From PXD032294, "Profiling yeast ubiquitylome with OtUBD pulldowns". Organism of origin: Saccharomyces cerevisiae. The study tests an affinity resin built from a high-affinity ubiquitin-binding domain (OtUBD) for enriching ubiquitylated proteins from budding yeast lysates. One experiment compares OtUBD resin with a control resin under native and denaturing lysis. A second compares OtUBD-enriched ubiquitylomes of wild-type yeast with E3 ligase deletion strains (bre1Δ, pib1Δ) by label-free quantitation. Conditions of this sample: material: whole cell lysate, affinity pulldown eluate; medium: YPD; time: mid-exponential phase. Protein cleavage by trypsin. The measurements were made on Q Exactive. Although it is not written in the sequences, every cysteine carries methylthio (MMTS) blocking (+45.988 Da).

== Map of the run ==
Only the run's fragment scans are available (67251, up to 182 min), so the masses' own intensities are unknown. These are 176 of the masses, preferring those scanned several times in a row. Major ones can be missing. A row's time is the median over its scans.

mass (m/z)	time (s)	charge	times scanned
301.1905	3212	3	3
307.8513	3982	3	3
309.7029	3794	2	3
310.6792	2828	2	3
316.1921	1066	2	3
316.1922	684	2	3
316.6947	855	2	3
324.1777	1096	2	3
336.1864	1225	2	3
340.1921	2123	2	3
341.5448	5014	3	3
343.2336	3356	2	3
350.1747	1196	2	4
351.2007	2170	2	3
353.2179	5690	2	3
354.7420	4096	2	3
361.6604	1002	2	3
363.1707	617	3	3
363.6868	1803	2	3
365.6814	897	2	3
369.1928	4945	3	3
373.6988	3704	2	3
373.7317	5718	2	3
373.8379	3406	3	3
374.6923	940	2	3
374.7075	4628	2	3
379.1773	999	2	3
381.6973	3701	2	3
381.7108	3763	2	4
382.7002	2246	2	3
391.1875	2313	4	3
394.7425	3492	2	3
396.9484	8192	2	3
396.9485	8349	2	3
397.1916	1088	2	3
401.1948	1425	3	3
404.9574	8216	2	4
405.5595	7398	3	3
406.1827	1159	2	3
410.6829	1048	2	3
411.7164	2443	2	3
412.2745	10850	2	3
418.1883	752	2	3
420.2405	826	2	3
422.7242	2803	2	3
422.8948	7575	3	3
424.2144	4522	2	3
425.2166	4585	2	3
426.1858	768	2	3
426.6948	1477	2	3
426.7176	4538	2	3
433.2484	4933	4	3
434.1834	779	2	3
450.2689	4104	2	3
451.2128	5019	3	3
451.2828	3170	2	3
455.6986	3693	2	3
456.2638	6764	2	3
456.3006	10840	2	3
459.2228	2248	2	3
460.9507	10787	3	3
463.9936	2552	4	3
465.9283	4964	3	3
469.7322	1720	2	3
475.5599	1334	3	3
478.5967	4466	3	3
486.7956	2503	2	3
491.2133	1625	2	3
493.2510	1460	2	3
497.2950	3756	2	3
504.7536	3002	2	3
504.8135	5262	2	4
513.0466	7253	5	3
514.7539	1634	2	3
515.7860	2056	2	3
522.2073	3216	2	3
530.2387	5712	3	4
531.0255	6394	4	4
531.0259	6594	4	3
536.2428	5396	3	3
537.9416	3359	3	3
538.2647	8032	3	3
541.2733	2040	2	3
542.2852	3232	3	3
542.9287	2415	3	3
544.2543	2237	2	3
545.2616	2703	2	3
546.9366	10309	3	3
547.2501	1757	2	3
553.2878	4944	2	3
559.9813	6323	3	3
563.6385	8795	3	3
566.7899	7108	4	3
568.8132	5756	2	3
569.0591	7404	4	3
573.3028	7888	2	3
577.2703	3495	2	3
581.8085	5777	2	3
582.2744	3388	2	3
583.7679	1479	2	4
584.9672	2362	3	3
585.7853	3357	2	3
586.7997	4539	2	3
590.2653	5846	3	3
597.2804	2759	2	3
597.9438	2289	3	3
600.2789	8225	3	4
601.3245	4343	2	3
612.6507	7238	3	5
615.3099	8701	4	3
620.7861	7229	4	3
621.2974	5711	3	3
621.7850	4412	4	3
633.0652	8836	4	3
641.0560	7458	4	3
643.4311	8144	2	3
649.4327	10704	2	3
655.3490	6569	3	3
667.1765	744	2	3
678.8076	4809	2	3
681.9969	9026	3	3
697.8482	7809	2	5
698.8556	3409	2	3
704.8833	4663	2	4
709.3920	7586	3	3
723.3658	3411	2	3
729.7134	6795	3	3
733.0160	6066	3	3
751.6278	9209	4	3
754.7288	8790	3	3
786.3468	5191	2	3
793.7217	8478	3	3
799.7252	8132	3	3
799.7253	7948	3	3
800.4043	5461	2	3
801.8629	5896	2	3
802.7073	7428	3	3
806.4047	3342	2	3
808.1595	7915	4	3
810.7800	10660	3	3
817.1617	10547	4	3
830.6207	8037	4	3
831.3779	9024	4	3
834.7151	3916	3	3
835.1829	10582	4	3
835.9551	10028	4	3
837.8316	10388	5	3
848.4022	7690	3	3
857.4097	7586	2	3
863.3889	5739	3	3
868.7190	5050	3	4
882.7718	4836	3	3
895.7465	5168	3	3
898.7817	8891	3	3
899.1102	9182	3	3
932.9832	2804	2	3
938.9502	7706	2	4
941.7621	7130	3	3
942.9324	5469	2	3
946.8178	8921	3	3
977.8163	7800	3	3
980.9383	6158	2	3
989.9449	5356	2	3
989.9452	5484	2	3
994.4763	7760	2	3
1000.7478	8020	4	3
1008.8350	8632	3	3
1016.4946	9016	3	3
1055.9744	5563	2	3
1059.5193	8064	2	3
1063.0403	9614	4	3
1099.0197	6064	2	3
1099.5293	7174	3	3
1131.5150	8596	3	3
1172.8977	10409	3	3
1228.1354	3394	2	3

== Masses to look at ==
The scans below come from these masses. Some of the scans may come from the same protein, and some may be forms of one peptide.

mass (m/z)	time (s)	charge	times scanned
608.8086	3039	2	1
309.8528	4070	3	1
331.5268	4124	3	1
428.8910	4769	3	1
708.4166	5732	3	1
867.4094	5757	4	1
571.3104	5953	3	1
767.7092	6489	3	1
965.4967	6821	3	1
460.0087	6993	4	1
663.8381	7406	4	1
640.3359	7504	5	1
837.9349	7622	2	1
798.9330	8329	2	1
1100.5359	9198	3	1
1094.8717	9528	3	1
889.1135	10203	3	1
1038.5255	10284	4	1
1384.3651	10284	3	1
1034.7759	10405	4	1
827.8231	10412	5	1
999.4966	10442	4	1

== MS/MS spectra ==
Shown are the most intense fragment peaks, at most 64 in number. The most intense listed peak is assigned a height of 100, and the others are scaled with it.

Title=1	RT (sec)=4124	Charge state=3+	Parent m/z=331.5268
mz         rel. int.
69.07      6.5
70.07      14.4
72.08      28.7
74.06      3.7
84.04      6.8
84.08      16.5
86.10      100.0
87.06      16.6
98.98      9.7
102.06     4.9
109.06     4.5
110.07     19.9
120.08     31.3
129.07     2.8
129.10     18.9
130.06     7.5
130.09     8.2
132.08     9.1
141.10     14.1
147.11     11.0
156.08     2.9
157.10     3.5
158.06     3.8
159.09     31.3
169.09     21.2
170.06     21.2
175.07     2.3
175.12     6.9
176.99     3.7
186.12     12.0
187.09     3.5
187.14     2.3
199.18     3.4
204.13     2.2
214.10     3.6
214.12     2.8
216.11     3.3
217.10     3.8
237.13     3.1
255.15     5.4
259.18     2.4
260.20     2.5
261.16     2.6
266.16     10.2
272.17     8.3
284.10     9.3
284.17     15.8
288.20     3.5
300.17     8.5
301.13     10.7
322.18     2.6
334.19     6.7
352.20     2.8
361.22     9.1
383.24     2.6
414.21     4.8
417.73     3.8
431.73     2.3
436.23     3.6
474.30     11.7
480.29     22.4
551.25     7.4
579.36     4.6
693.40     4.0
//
Interpretation: IWNVPVHK
Assignment confidence: 99%
Labelled peaks:
* 70.07 = imm. P
* 72.08 = imm. V
* 74.06 = y1++
* 84.08 = imm. K-NH3
* 86.10 = imm. L/I
* 87.06 = imm. N
* 110.07 = imm. H
* 129.10 = y1-H2O
* 130.09 = y1-NH3
* 147.11 = y1
* 159.09 = imm. W
* 186.12 = internal NV-CO
* 214.12 = internal NV
* 237.13 = internal VH
* 266.16 = y2-H2O
* 272.17 = a2
* 284.17 = y2
* 300.17 = b2
* 301.13 = internal WN
* 334.19 = internal PVH
* 383.24 = y3
* 414.21 = b3
* 431.73 = y7-NH3++
* 480.29 = y4
* 579.36 = y5
* 693.40 = y6

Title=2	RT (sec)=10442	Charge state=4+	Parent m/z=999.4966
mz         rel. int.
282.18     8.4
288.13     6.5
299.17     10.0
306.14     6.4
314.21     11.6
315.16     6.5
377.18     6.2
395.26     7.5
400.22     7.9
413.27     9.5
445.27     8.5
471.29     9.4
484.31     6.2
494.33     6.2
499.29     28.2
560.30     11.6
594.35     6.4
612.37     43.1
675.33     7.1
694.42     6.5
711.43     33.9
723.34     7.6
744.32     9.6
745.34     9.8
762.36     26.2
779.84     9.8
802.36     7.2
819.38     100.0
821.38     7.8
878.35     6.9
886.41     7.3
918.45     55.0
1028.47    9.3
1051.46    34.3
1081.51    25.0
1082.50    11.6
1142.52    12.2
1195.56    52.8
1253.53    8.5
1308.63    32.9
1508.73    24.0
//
Interpretation: VAQSLIVPTNTGNM[+15.9949]YTASVYAAFASLLNYVGSDDLQGK
Assignment confidence: 90%
Labelled peaks:
* 299.17 = b3
* 306.14 = internal YAA
* 314.21 = internal SLI
* 315.16 = y3-NH3
* 377.18 = internal NYV
* 400.22 = internal AQSL
* 413.27 = internal SLIV
* 445.27 = y4
* 499.29 = b5
* 560.30 = y5
* 594.35 = b6-H2O
* 612.37 = b6
* 675.33 = y6
* 694.42 = b7-NH3
* 711.43 = b7
* 745.34 = y7-NH3
* 762.36 = y7
* 802.36 = y8-NH3
* 819.38 = y8
* 918.45 = y9
* 1081.51 = y10
* 1195.56 = y11
* 1308.63 = y12

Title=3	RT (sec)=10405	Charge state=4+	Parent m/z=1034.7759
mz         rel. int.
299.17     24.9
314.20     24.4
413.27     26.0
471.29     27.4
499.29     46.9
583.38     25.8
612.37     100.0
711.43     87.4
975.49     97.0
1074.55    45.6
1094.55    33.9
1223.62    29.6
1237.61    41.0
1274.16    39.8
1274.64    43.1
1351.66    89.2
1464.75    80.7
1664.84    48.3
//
Interpretation: VAQSLIVPTNTGNMYTASVYAAFASLLNYVGSDDLQGKR picked at isotope +1
Assignment confidence: 80%
Labelled peaks:
* 299.17 = b3
* 314.20 = internal SLI
* 413.27 = internal SLIV
* 471.29 = a5
* 499.29 = b5
* 612.37 = b6
* 711.43 = b7
* 975.49 = y9
* 1074.55 = y10
* 1094.55 = y20++
* 1237.61 = y11
* 1351.66 = y12
* 1464.75 = y13
* 1664.84 = y15

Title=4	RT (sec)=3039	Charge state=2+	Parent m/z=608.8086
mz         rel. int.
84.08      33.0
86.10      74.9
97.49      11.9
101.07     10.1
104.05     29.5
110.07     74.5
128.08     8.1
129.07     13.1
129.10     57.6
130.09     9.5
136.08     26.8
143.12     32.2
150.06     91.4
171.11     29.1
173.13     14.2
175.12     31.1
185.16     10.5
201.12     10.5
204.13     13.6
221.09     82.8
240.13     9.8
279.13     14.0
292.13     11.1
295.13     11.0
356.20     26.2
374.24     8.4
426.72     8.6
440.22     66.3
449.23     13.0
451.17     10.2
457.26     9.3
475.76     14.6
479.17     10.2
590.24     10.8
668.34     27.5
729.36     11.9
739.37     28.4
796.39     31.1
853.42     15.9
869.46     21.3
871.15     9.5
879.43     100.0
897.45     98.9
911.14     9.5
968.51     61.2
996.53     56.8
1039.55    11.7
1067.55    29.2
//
Interpretation: GAARPTGGAGTVAM
Assignment confidence: 99%
Labelled peaks:
* 101.07 = a2
* 104.05 = imm. M
* 129.07 = b2
* 143.12 = internal VA-CO
* 150.06 = y1
* 171.11 = internal VA
* 173.13 = internal TV-CO
* 201.12 = internal TV
* 221.09 = y2
* 356.20 = b4
* 440.22 = b11-H2O++
* 449.23 = b11++
* 668.34 = b8
* 739.37 = b9
* 796.39 = b10
* 879.43 = b11-H2O
* 897.45 = b11
* 996.53 = b12
* 1067.55 = b13

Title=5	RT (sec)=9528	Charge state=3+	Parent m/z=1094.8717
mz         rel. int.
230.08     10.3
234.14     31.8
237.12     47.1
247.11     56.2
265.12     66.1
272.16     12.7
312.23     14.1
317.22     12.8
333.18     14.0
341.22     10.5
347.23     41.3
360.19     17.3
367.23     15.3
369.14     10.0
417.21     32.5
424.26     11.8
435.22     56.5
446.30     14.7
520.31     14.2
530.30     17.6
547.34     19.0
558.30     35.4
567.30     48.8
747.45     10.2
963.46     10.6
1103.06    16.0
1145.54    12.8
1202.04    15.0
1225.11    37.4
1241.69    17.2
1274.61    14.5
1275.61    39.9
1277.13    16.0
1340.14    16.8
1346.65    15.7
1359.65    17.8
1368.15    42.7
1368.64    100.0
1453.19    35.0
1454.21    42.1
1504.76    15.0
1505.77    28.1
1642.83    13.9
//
Interpretation: YTIGLGQTNMSFVNDREDIYSMSLTVLSK
Assignment confidence: 90%
Labelled peaks:
* 234.14 = y2
* 237.12 = a2
* 247.11 = b2-H2O
* 265.12 = b2
* 272.16 = internal TIG
* 341.22 = internal IGLG
* 347.23 = y3
* 360.19 = b3-H2O
* 417.21 = b4-H2O
* 435.22 = b4
* 446.30 = y4
* 530.30 = b5-H2O
* 547.34 = y5
* 747.45 = y7
* 1225.11 = y21++
* 1241.69 = y11
* 1275.61 = y22++
* 1359.65 = b24-H2O++
* 1368.15 = y24++
* 1368.64 = b24++
* 1453.19 = y26++

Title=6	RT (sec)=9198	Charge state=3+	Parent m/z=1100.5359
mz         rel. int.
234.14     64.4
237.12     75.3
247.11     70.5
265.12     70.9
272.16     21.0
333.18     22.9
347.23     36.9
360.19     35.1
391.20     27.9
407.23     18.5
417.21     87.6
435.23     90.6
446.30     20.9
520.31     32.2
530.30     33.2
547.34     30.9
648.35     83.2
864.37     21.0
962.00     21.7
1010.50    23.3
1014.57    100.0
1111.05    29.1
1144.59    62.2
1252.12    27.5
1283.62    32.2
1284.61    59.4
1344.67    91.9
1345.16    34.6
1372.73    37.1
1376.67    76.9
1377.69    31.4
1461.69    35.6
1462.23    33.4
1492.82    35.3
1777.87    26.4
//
Interpretation: YTIGLGQTNMSFVN[+0.9840]DREDIYSM[+15.9949]SLTVLSK
Assignment confidence: 25%
Next best: YTIGLGQTNMSFVNDREDIYSM[+15.9949]SLTVLSK picked at isotope +1, probability 5%
Labelled peaks (best match):
* 234.14 = y2
* 237.12 = a2
* 247.11 = b2-H2O
* 265.12 = b2
* 272.16 = internal TIG
* 347.23 = y3
* 360.19 = b3-H2O
* 417.21 = b4-H2O
* 435.23 = b4
* 446.30 = y4
* 530.30 = b5-H2O
* 547.34 = y5
* 1111.05 = y19++
* 1144.59 = y10
* 1376.67 = y24++
* 1461.69 = y26++

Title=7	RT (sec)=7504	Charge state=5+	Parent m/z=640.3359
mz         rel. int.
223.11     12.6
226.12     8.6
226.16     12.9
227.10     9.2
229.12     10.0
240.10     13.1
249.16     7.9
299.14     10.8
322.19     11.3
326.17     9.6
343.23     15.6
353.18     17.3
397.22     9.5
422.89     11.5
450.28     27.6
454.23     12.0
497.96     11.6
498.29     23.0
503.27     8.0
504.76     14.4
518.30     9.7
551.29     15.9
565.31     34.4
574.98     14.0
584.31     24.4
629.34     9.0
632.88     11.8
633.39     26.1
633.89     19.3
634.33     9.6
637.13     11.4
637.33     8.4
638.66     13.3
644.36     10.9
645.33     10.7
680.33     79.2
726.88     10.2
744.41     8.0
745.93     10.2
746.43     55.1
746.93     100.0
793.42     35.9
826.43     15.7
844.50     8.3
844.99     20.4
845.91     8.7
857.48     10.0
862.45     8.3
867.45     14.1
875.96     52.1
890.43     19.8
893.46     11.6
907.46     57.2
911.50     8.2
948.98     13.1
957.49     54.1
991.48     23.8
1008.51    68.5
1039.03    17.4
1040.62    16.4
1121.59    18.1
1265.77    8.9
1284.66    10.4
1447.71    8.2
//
Interpretation: KNFKPQGSIEHLQSGVYYLTNIDDKFR
Assignment confidence: 99%
Labelled peaks:
* 226.12 = b2-NH3
* 226.16 = internal KP
* 229.12 = internal ID
* 322.19 = y2
* 397.22 = y6++
* 422.89 = b11+++
* 450.28 = y3
* 454.23 = y7++
* 503.27 = b13+++
* 504.76 = y8++
* 518.30 = b4
* 551.29 = b15+++
* 565.31 = y4
* 584.31 = b16+++
* 638.66 = b17+++
* 680.33 = y5
* 793.42 = y6
* 826.43 = b15++
* 845.91 = y14++
* 867.45 = b16-NH3++
* 875.96 = b16++
* 890.43 = y7-NH3
* 907.46 = y7
* 948.98 = b17-NH3++
* 957.49 = b17++
* 991.48 = y8-NH3
* 1008.51 = y8
* 1039.03 = b18++
* 1121.59 = y9
* 1284.66 = y10
* 1447.71 = y11

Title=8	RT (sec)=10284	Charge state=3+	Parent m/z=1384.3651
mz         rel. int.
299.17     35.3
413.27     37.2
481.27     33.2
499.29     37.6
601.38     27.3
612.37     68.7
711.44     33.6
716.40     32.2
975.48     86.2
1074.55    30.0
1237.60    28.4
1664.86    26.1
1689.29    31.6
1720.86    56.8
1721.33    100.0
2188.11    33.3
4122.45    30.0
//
Against scan 2, this peptide measures about 156.12 Da heavier. Shared peaks include scan 2's b3, b5, b6 and b7. Shifted by that mass: scan 2's y5 to 716.40 (y6 here), y8 to 975.48 (y9 here), y9 to 1074.55 (y10 here), y10 to 1237.60 (y11 here).
Interpretation: VAQSLIVPTNTGNM[+15.9949]YTASVYAAFASLLNYVGSDDLQGKR
Assignment confidence: 90%
Labelled peaks:
* 299.17 = b3
* 413.27 = internal SLIV
* 481.27 = b5-H2O
* 499.29 = b5
* 601.38 = y5
* 612.37 = b6
* 711.44 = b7
* 716.40 = y6
* 975.48 = y9
* 1074.55 = y10
* 1237.60 = y11
* 1664.86 = y15
* 2188.11 = y20

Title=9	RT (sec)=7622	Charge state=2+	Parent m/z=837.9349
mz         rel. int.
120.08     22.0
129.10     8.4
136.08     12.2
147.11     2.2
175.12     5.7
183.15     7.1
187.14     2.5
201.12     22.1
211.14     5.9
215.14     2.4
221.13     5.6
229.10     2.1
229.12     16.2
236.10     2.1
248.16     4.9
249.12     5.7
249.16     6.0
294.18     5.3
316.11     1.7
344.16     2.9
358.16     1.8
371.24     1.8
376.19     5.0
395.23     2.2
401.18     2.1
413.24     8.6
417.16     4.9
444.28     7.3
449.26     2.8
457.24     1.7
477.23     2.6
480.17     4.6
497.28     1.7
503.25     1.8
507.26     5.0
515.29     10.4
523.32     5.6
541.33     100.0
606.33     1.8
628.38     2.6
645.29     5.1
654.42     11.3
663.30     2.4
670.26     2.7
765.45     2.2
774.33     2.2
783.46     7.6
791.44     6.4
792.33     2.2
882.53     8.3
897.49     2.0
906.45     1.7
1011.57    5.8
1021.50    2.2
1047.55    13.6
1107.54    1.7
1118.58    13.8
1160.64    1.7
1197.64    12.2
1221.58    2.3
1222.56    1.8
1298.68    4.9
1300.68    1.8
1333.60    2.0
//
Interpretation: unknown

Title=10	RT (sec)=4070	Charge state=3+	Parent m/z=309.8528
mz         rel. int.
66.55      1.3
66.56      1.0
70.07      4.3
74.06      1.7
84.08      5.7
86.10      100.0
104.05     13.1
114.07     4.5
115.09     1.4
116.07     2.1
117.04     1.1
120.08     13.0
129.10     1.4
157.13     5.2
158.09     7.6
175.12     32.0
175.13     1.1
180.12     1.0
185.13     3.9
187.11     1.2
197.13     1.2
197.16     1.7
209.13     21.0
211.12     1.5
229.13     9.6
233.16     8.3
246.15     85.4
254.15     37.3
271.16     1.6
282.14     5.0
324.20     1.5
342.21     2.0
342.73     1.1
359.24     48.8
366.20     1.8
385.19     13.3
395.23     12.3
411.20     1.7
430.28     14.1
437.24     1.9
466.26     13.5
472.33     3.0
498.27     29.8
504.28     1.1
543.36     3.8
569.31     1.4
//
Interpretation: no reliable match

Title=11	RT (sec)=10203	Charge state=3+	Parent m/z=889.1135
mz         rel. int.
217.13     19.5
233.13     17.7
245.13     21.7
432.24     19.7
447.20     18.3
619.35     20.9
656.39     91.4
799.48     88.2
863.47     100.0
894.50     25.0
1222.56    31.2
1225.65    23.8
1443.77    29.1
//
Interpretation: YPWWYGGAAGIFATMVTHPLDLAK
Assignment confidence: 60%
Labelled peaks:
* 233.13 = a2
* 447.20 = b3
* 656.39 = y6
* 894.50 = y8
* 1222.56 = b11
* 1225.65 = y11
* 1443.77 = y13

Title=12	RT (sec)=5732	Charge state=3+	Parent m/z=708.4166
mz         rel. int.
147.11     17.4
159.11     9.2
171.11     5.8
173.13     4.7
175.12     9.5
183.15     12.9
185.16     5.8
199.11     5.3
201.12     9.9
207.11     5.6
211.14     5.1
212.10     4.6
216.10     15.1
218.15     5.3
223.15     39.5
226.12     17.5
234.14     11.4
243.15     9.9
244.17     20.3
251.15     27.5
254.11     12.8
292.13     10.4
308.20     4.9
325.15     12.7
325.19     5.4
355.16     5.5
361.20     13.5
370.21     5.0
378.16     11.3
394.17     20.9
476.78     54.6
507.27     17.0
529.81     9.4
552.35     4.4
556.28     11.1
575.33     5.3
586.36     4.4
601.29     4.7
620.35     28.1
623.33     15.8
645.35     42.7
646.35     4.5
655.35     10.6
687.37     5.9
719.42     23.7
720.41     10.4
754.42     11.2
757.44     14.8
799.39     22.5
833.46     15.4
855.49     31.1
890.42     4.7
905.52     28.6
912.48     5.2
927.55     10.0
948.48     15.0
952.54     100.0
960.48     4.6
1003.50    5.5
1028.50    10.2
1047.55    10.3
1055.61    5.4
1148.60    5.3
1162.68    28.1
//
Interpretation: HIQQIVNKPLPPLPVAGSSK
Assignment confidence: 99%
Labelled peaks:
* 147.11 = y1
* 171.11 = internal VA
* 183.15 = internal PL-CO
* 211.14 = internal PL
* 216.10 = internal AGS
* 223.15 = a2
* 234.14 = y2
* 243.15 = internal NK
* 251.15 = b2
* 308.20 = internal PLP
* 325.19 = internal PVAG
* 361.20 = b3-H2O
* 370.21 = internal IQQ
* 476.78 = y10++
* 507.27 = b4
* 529.81 = b9++
* 620.35 = b5
* 645.35 = y7
* 719.42 = b6
* 833.46 = b7
* 855.49 = y9
* 952.54 = y10
* 1162.68 = y12

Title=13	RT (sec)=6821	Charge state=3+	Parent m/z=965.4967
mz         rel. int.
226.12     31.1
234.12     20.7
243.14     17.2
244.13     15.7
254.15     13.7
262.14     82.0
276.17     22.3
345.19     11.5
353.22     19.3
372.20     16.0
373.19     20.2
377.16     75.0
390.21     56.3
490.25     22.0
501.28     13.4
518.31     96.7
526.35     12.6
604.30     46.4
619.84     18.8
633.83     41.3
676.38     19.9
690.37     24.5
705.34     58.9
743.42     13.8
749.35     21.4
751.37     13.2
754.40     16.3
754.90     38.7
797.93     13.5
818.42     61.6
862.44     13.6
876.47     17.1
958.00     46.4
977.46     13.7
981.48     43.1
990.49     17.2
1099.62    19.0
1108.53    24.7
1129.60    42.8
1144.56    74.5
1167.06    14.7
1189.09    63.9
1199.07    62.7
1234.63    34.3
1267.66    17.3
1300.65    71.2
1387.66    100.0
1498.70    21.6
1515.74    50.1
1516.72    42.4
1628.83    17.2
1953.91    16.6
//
Against scan 7, this peptide measures about 303.17 Da lighter. The peaks in common include scan 7's b4. Moved by the same mass: that scan's y4 to 262.14 (y2 here), y5 to 377.16 (y3 here), y6 to 490.25 (y4 here), y7 to 604.30 (y5 here), y8 to 705.34 (y6 here).
Interpretation: KNFKPQGSIEHLQSGVYYLTNIDDK
Assignment confidence: 99%
Labelled peaks:
* 226.12 = b2-NH3
* 243.14 = b2
* 244.13 = y2-H2O
* 262.14 = y2
* 276.17 = internal FK
* 372.20 = b3-H2O
* 373.19 = b3-NH3
* 377.16 = y3
* 390.21 = b3
* 490.25 = y4
* 501.28 = b4-NH3
* 518.31 = b4
* 604.30 = y5
* 633.83 = b11++
* 690.37 = b12++
* 705.34 = y6
* 743.42 = b6
* 749.35 = y13-H2O++
* 754.40 = b13++
* 797.93 = b14++
* 818.42 = y7
* 981.48 = y8
* 1129.60 = b10
* 1144.56 = y9
* 1189.09 = y21++
* 1300.65 = y11
* 1387.66 = y12
* 1498.70 = y13-NH3
* 1515.74 = y13
* 1628.83 = y14

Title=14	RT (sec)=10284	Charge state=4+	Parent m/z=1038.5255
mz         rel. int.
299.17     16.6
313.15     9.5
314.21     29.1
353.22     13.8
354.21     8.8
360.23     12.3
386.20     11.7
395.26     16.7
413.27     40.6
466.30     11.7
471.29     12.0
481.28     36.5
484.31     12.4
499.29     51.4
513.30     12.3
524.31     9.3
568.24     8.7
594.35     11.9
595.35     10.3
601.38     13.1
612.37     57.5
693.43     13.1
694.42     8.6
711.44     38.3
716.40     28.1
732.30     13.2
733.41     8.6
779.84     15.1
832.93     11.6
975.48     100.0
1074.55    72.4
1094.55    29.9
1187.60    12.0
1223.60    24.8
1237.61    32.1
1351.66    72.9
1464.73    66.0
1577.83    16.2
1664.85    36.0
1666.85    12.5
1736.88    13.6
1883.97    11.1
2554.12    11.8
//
The same neutral mass as scan 8, in a different charge state and at about the same time. Shared peaks include scan 8's b6, b7, y5, y6, y9, y10, y11 and y15.
Interpretation: VAQSLIVPTNTGNM[+15.9949]YTASVYAAFASLLNYVGSDDLQGKR
Assignment confidence: 90%
Labelled peaks:
* 299.17 = b3
* 313.15 = internal PTN
* 314.21 = internal SLI
* 360.23 = y3
* 386.20 = b4
* 413.27 = internal SLIV
* 471.29 = a5
* 481.28 = b5-H2O
* 499.29 = b5
* 594.35 = b6-H2O
* 595.35 = b6-NH3
* 601.38 = y5
* 612.37 = b6
* 693.43 = b7-H2O
* 694.42 = b7-NH3
* 711.44 = b7
* 716.40 = y6
* 832.93 = y15++
* 975.48 = y9
* 1074.55 = y10
* 1094.55 = y20++
* 1187.60 = y22++
* 1237.61 = y11
* 1351.66 = y12
* 1464.73 = y13
* 1577.83 = y14
* 1664.85 = y15

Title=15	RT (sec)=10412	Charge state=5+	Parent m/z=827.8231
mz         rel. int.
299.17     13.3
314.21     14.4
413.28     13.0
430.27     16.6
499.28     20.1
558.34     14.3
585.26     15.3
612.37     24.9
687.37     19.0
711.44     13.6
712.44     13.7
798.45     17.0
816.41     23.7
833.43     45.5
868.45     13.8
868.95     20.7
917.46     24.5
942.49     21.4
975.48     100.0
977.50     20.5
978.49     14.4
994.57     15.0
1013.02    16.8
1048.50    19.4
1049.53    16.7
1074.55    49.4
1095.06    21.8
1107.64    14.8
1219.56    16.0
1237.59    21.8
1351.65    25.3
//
Against scan 14, this peptide measures about 15.99 Da lighter. The peaks in common include that scan's b3, b5, b6, b7, y9, y10 and y12.
Interpretation: VAQSLIVPTNTGNMYTASVYAAFASLLNYVGSDDLQGKR
Assignment confidence: 90%
Labelled peaks:
* 299.17 = b3
* 314.21 = internal SLI
* 413.28 = internal SLIV
* 499.28 = b5
* 585.26 = internal PTNTGN
* 612.37 = b6
* 711.44 = b7
* 868.45 = y16++
* 868.95 = y16++ 13C
* 975.48 = y9
* 977.50 = y18++
* 1013.02 = y19++
* 1074.55 = y10
* 1351.65 = y12

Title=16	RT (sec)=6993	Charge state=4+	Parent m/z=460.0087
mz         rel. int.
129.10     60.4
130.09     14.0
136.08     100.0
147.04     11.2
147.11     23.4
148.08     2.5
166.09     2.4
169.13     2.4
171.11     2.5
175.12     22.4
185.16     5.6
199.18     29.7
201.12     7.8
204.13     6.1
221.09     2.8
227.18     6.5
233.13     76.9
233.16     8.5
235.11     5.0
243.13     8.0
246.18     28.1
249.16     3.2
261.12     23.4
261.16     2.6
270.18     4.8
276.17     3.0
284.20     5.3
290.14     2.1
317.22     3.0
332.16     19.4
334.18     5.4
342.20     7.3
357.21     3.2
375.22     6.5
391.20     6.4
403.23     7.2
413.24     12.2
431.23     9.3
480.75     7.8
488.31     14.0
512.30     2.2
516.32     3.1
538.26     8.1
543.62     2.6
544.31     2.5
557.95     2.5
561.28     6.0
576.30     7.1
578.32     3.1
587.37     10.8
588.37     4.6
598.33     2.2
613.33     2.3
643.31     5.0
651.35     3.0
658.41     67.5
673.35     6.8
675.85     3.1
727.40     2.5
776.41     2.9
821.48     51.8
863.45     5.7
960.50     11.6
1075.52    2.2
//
Interpretation: LILFFKDPSSKDELGK
Assignment confidence: 99%
Labelled peaks:
* 129.10 = y1-H2O
* 130.09 = y1-NH3
* 147.11 = y1
* 199.18 = a2
* 204.13 = y2
* 227.18 = b2
* 317.22 = y3
* 480.75 = y9++
* 538.26 = y10++
* 561.28 = y5
* 675.85 = y12++
* 776.41 = y7
* 863.45 = y8
* 960.50 = y9
* 1075.52 = y10

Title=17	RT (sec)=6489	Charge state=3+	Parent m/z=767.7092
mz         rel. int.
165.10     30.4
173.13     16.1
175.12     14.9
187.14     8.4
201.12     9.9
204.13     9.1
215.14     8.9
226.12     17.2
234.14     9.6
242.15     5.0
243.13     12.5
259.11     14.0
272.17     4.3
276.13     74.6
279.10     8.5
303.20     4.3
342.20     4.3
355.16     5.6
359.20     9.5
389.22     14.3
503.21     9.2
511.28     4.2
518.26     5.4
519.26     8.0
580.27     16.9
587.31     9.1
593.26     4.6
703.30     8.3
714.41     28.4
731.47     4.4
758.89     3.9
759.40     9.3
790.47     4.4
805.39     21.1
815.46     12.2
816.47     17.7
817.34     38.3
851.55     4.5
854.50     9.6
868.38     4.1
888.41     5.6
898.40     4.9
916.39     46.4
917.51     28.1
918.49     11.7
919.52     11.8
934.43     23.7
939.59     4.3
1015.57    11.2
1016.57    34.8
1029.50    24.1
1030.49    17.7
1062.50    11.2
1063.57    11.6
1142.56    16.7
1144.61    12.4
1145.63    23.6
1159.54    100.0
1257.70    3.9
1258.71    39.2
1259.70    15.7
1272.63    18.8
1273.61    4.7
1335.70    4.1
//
Interpretation: HSVTYDNVILPQESMEVSPR
Assignment confidence: 99%
Labelled peaks:
* 175.12 = y1
* 272.17 = y2
* 355.16 = internal PQE
* 359.20 = y3
* 580.27 = y10++
* 587.31 = y5
* 703.30 = b6
* 805.39 = y7
* 817.34 = b7
* 898.40 = b8-H2O
* 934.43 = y8
* 1029.50 = b9
* 1062.50 = y9
* 1159.54 = y10
* 1272.63 = y11

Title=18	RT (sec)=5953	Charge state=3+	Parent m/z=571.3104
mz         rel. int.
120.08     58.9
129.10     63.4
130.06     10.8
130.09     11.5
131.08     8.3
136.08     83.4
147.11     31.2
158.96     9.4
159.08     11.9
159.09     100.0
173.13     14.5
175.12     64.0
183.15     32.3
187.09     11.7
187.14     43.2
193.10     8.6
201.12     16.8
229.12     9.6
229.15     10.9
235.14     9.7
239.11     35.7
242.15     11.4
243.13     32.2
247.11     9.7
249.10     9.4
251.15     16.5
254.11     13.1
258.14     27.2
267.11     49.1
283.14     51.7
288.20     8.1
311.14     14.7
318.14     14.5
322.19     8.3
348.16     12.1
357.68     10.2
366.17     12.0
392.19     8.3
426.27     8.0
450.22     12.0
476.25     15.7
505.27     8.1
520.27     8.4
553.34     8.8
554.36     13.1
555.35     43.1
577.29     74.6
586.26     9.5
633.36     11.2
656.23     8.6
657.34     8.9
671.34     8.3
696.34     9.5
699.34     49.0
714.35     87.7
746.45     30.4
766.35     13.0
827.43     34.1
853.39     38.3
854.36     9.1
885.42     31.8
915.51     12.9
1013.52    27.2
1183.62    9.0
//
Interpretation: KLDYLLLSSQTSSEK
Assignment confidence: 99%
Labelled peaks:
* 129.10 = y1-H2O
* 130.09 = y1-NH3
* 136.08 = imm. Y
* 147.11 = y1
* 258.14 = y2-H2O
* 450.22 = y4
* 520.27 = b4
* 633.36 = b5
* 746.45 = b6
* 766.35 = y7
* 853.39 = y8
Probably mixed in: HEVYGIWIHTVSDR/3 at m/z 571.29, with y1 175.12, b2 267.11, b3 366.17, y4 476.25, y5 577.29, b5 586.26, b6 699.34, y6 714.35, y7 827.43, b7 885.42, y10 1183.62

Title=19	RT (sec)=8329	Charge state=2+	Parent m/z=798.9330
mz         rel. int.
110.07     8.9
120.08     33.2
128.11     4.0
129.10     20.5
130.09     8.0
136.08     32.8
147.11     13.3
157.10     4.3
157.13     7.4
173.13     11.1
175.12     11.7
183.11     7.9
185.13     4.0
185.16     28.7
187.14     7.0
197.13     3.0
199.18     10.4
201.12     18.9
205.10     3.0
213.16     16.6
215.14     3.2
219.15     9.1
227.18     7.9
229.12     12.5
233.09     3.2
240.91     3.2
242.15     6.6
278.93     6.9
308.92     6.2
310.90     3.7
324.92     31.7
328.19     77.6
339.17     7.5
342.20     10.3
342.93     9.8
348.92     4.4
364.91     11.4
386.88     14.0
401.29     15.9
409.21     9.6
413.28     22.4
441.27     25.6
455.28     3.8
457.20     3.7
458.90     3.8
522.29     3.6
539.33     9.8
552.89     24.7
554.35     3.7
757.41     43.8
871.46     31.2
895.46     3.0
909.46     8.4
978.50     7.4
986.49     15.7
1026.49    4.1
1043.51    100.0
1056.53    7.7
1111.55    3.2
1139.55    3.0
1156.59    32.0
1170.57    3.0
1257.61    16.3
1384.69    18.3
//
Interpretation: LVDLIGDNPGSDLLR
Assignment confidence: 99%
Labelled peaks:
* 175.12 = y1
* 185.16 = a2
* 199.18 = internal LI-CO
* 201.12 = internal DL-CO
* 213.16 = b2
* 227.18 = internal LI
* 229.12 = internal DL
* 328.19 = b3
* 342.20 = internal DLI
* 401.29 = y3
* 413.28 = a4
* 441.27 = b4
* 554.35 = b5
* 757.41 = y7
* 871.46 = y8
* 986.49 = y9
* 1026.49 = y10-NH3
* 1043.51 = y10
* 1156.59 = y11
* 1384.69 = y13

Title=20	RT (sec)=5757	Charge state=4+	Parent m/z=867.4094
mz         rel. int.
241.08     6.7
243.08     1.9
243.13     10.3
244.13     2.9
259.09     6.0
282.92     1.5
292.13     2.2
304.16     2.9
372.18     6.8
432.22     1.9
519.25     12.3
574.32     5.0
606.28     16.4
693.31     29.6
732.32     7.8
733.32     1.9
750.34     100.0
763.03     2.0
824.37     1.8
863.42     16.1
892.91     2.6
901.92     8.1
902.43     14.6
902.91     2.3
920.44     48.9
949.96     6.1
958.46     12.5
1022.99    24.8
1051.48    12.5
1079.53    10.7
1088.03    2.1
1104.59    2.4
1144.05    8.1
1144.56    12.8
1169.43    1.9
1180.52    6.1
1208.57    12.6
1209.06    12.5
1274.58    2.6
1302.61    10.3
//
Interpretation: TTDKKPVADRTEDDETIELEEMGIGSSSQER
Assignment confidence: 99%
Labelled peaks:
* 241.08 = internal EE-H2O
* 243.13 = internal IE
* 244.13 = internal DK
* 259.09 = internal EE
* 304.16 = y2
* 372.18 = internal ELE
* 432.22 = y3
* 519.25 = y4
* 574.32 = b5
* 606.28 = y5
* 693.31 = y6
* 732.32 = y7-H2O
* 733.32 = y7-NH3
* 750.34 = y7
* 763.03 = b20+++
* 824.37 = y15-NH3++
* 863.42 = y8
* 892.91 = b16-H2O++
* 901.92 = b16++
* 902.43 = y9-H2O
* 920.44 = y9
* 949.96 = b17-NH3++
* 958.46 = b17++
* 1022.99 = b18++
* 1051.48 = y10
* 1079.53 = b19++
* 1144.05 = b20++
* 1180.52 = y11
* 1208.57 = b21++
* 1302.61 = b23++

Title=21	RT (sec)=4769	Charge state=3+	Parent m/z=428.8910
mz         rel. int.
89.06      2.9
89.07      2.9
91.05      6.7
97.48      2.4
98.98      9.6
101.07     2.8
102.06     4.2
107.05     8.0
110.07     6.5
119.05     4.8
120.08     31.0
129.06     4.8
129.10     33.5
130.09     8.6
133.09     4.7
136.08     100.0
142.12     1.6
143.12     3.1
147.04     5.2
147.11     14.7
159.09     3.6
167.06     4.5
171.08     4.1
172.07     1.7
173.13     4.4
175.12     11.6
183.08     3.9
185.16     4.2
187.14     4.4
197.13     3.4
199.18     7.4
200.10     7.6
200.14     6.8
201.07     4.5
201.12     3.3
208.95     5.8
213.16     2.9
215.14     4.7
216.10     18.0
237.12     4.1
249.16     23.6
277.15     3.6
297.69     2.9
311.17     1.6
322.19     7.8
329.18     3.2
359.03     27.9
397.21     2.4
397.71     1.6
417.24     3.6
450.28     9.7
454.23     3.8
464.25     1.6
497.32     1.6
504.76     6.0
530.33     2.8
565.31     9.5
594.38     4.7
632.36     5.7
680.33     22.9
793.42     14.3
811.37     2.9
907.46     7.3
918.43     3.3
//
Relative to scan 7, this peptide measures about 1912.99 Da lighter. The peaks in common include that scan's y3, y4, y5, y6, y6++, y7, y7++ and y8++.
Interpretation: YLTNIDDKFR
Assignment confidence: 99%
Labelled peaks:
* 120.08 = imm. F
* 136.08 = imm. Y
* 175.12 = y1
* 187.14 = internal LT-CO
* 197.13 = internal LT-H2O
* 215.14 = internal LT
* 216.10 = internal TN
* 249.16 = a2
* 277.15 = b2
* 311.17 = internal LTN-H2O
* 322.19 = y2
* 329.18 = internal LTN
* 397.21 = y6++
* 450.28 = y3
* 454.23 = y7++
* 504.76 = y8++
* 565.31 = y4
* 680.33 = y5
* 793.42 = y6
* 907.46 = y7

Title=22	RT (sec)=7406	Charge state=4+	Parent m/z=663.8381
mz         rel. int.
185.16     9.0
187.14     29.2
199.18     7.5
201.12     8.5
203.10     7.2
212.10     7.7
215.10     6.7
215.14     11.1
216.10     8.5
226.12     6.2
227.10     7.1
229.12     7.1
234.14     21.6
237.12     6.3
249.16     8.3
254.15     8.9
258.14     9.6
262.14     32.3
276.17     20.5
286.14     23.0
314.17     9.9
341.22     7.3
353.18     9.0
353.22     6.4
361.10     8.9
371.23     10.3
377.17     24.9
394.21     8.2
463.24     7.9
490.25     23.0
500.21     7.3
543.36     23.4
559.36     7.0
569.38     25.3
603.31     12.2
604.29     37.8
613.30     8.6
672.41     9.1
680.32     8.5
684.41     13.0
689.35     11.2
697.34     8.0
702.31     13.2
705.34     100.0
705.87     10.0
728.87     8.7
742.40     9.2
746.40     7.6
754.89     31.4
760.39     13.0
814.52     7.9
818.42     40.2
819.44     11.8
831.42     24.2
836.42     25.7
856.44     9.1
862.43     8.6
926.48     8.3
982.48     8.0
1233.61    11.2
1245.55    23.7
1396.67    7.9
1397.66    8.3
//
Against scan 13, this peptide measures about 242.14 Da lighter. Shared peaks include that scan's y2, y3, y4, y5, y6 and y7. Moved by the same mass: that scan's b4 to 276.17 (b2 here).
Interpretation: FKPQGSIEHLQSGVYYLTNIDDK
Assignment confidence: 90%
Labelled peaks:
* 258.14 = internal GSI
* 262.14 = y2
* 276.17 = b2
* 377.17 = y3
* 490.25 = y4
* 604.29 = y5
* 613.30 = y10-H2O++
* 705.34 = y6
* 754.89 = b14++
* 818.42 = y7
* 836.42 = b15++

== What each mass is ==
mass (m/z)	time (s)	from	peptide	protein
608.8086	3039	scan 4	GAARPTGGAGTVAM	ERG13
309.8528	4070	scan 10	unassigned	-
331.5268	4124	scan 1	IWNVPVHK	ARE1
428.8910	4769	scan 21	YLTNIDDKFR	ERG13
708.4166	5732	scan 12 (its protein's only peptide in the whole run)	HIQQIVNKPLPPLPVAGSSK	PBS2 (rests on one peptide)
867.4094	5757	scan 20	TTDKKPVADRTEDDETIELEEMGIGSSSQER	SMF2
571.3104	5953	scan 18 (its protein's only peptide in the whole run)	KLDYLLLSSQTSSEK	LYS14 (rests on one peptide)
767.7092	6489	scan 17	HSVTYDNVILPQESMEVSPR	ARE1
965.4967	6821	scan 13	KNFKPQGSIEHLQSGVYYLTNIDDK	ERG13
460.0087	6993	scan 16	LILFFKDPSSKDELGK	VPS36
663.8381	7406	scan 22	FKPQGSIEHLQSGVYYLTNIDDK	ERG13
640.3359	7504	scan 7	KNFKPQGSIEHLQSGVYYLTNIDDKFR	ERG13
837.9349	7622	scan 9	unassigned	-
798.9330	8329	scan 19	LVDLIGDNPGSDLLR	VPS36
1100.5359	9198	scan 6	YTIGLGQTNMSFVN[+0.9840]DREDIYSM[+15.9949]SLTVLSK (only a guess)	ERG13, if the peptide is right
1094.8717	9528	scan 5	YTIGLGQTNMSFVNDREDIYSMSLTVLSK	ERG13
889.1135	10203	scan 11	YPWWYGGAAGIFATMVTHPLDLAK (uncertain)	DIC1, if the peptide is right
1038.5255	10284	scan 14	VAQSLIVPTNTGNM[+15.9949]YTASVYAAFASLLNYVGSDDLQGKR	ERG13
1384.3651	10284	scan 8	VAQSLIVPTNTGNM[+15.9949]YTASVYAAFASLLNYVGSDDLQGKR	ERG13
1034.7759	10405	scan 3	VAQSLIVPTNTGNMYTASVYAAFASLLNYVGSDDLQGKR picked at isotope +1 (uncertain)	ERG13, if the peptide is right
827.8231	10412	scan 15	VAQSLIVPTNTGNMYTASVYAAFASLLNYVGSDDLQGKR	ERG13
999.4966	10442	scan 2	VAQSLIVPTNTGNM[+15.9949]YTASVYAAFASLLNYVGSDDLQGK	ERG13

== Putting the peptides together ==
- Scans 1 and 17: 2 peptides of Sterol O-acyltransferase 1 (ARE1, P25628). These scans cover residues 28-47 and 507-514 of its 610 residues.
- Scans 2, 4, 5, 7, 8, 13, 14, 15, 21 and 22: 8 peptides of Hydroxymethylglutaryl-CoA synthase (ERG13, P54839). These scans cover residues 79-107, 196-209, 359-397 and 458-484 of its 491 residues. Scans 3 and 6 may belong here too.
- Scans 16 and 19: 2 peptides of Vacuolar protein-sorting-associated protein 36 (VPS36, Q06696). These scans cover residues 90-105 and 499-513 of its 566 residues.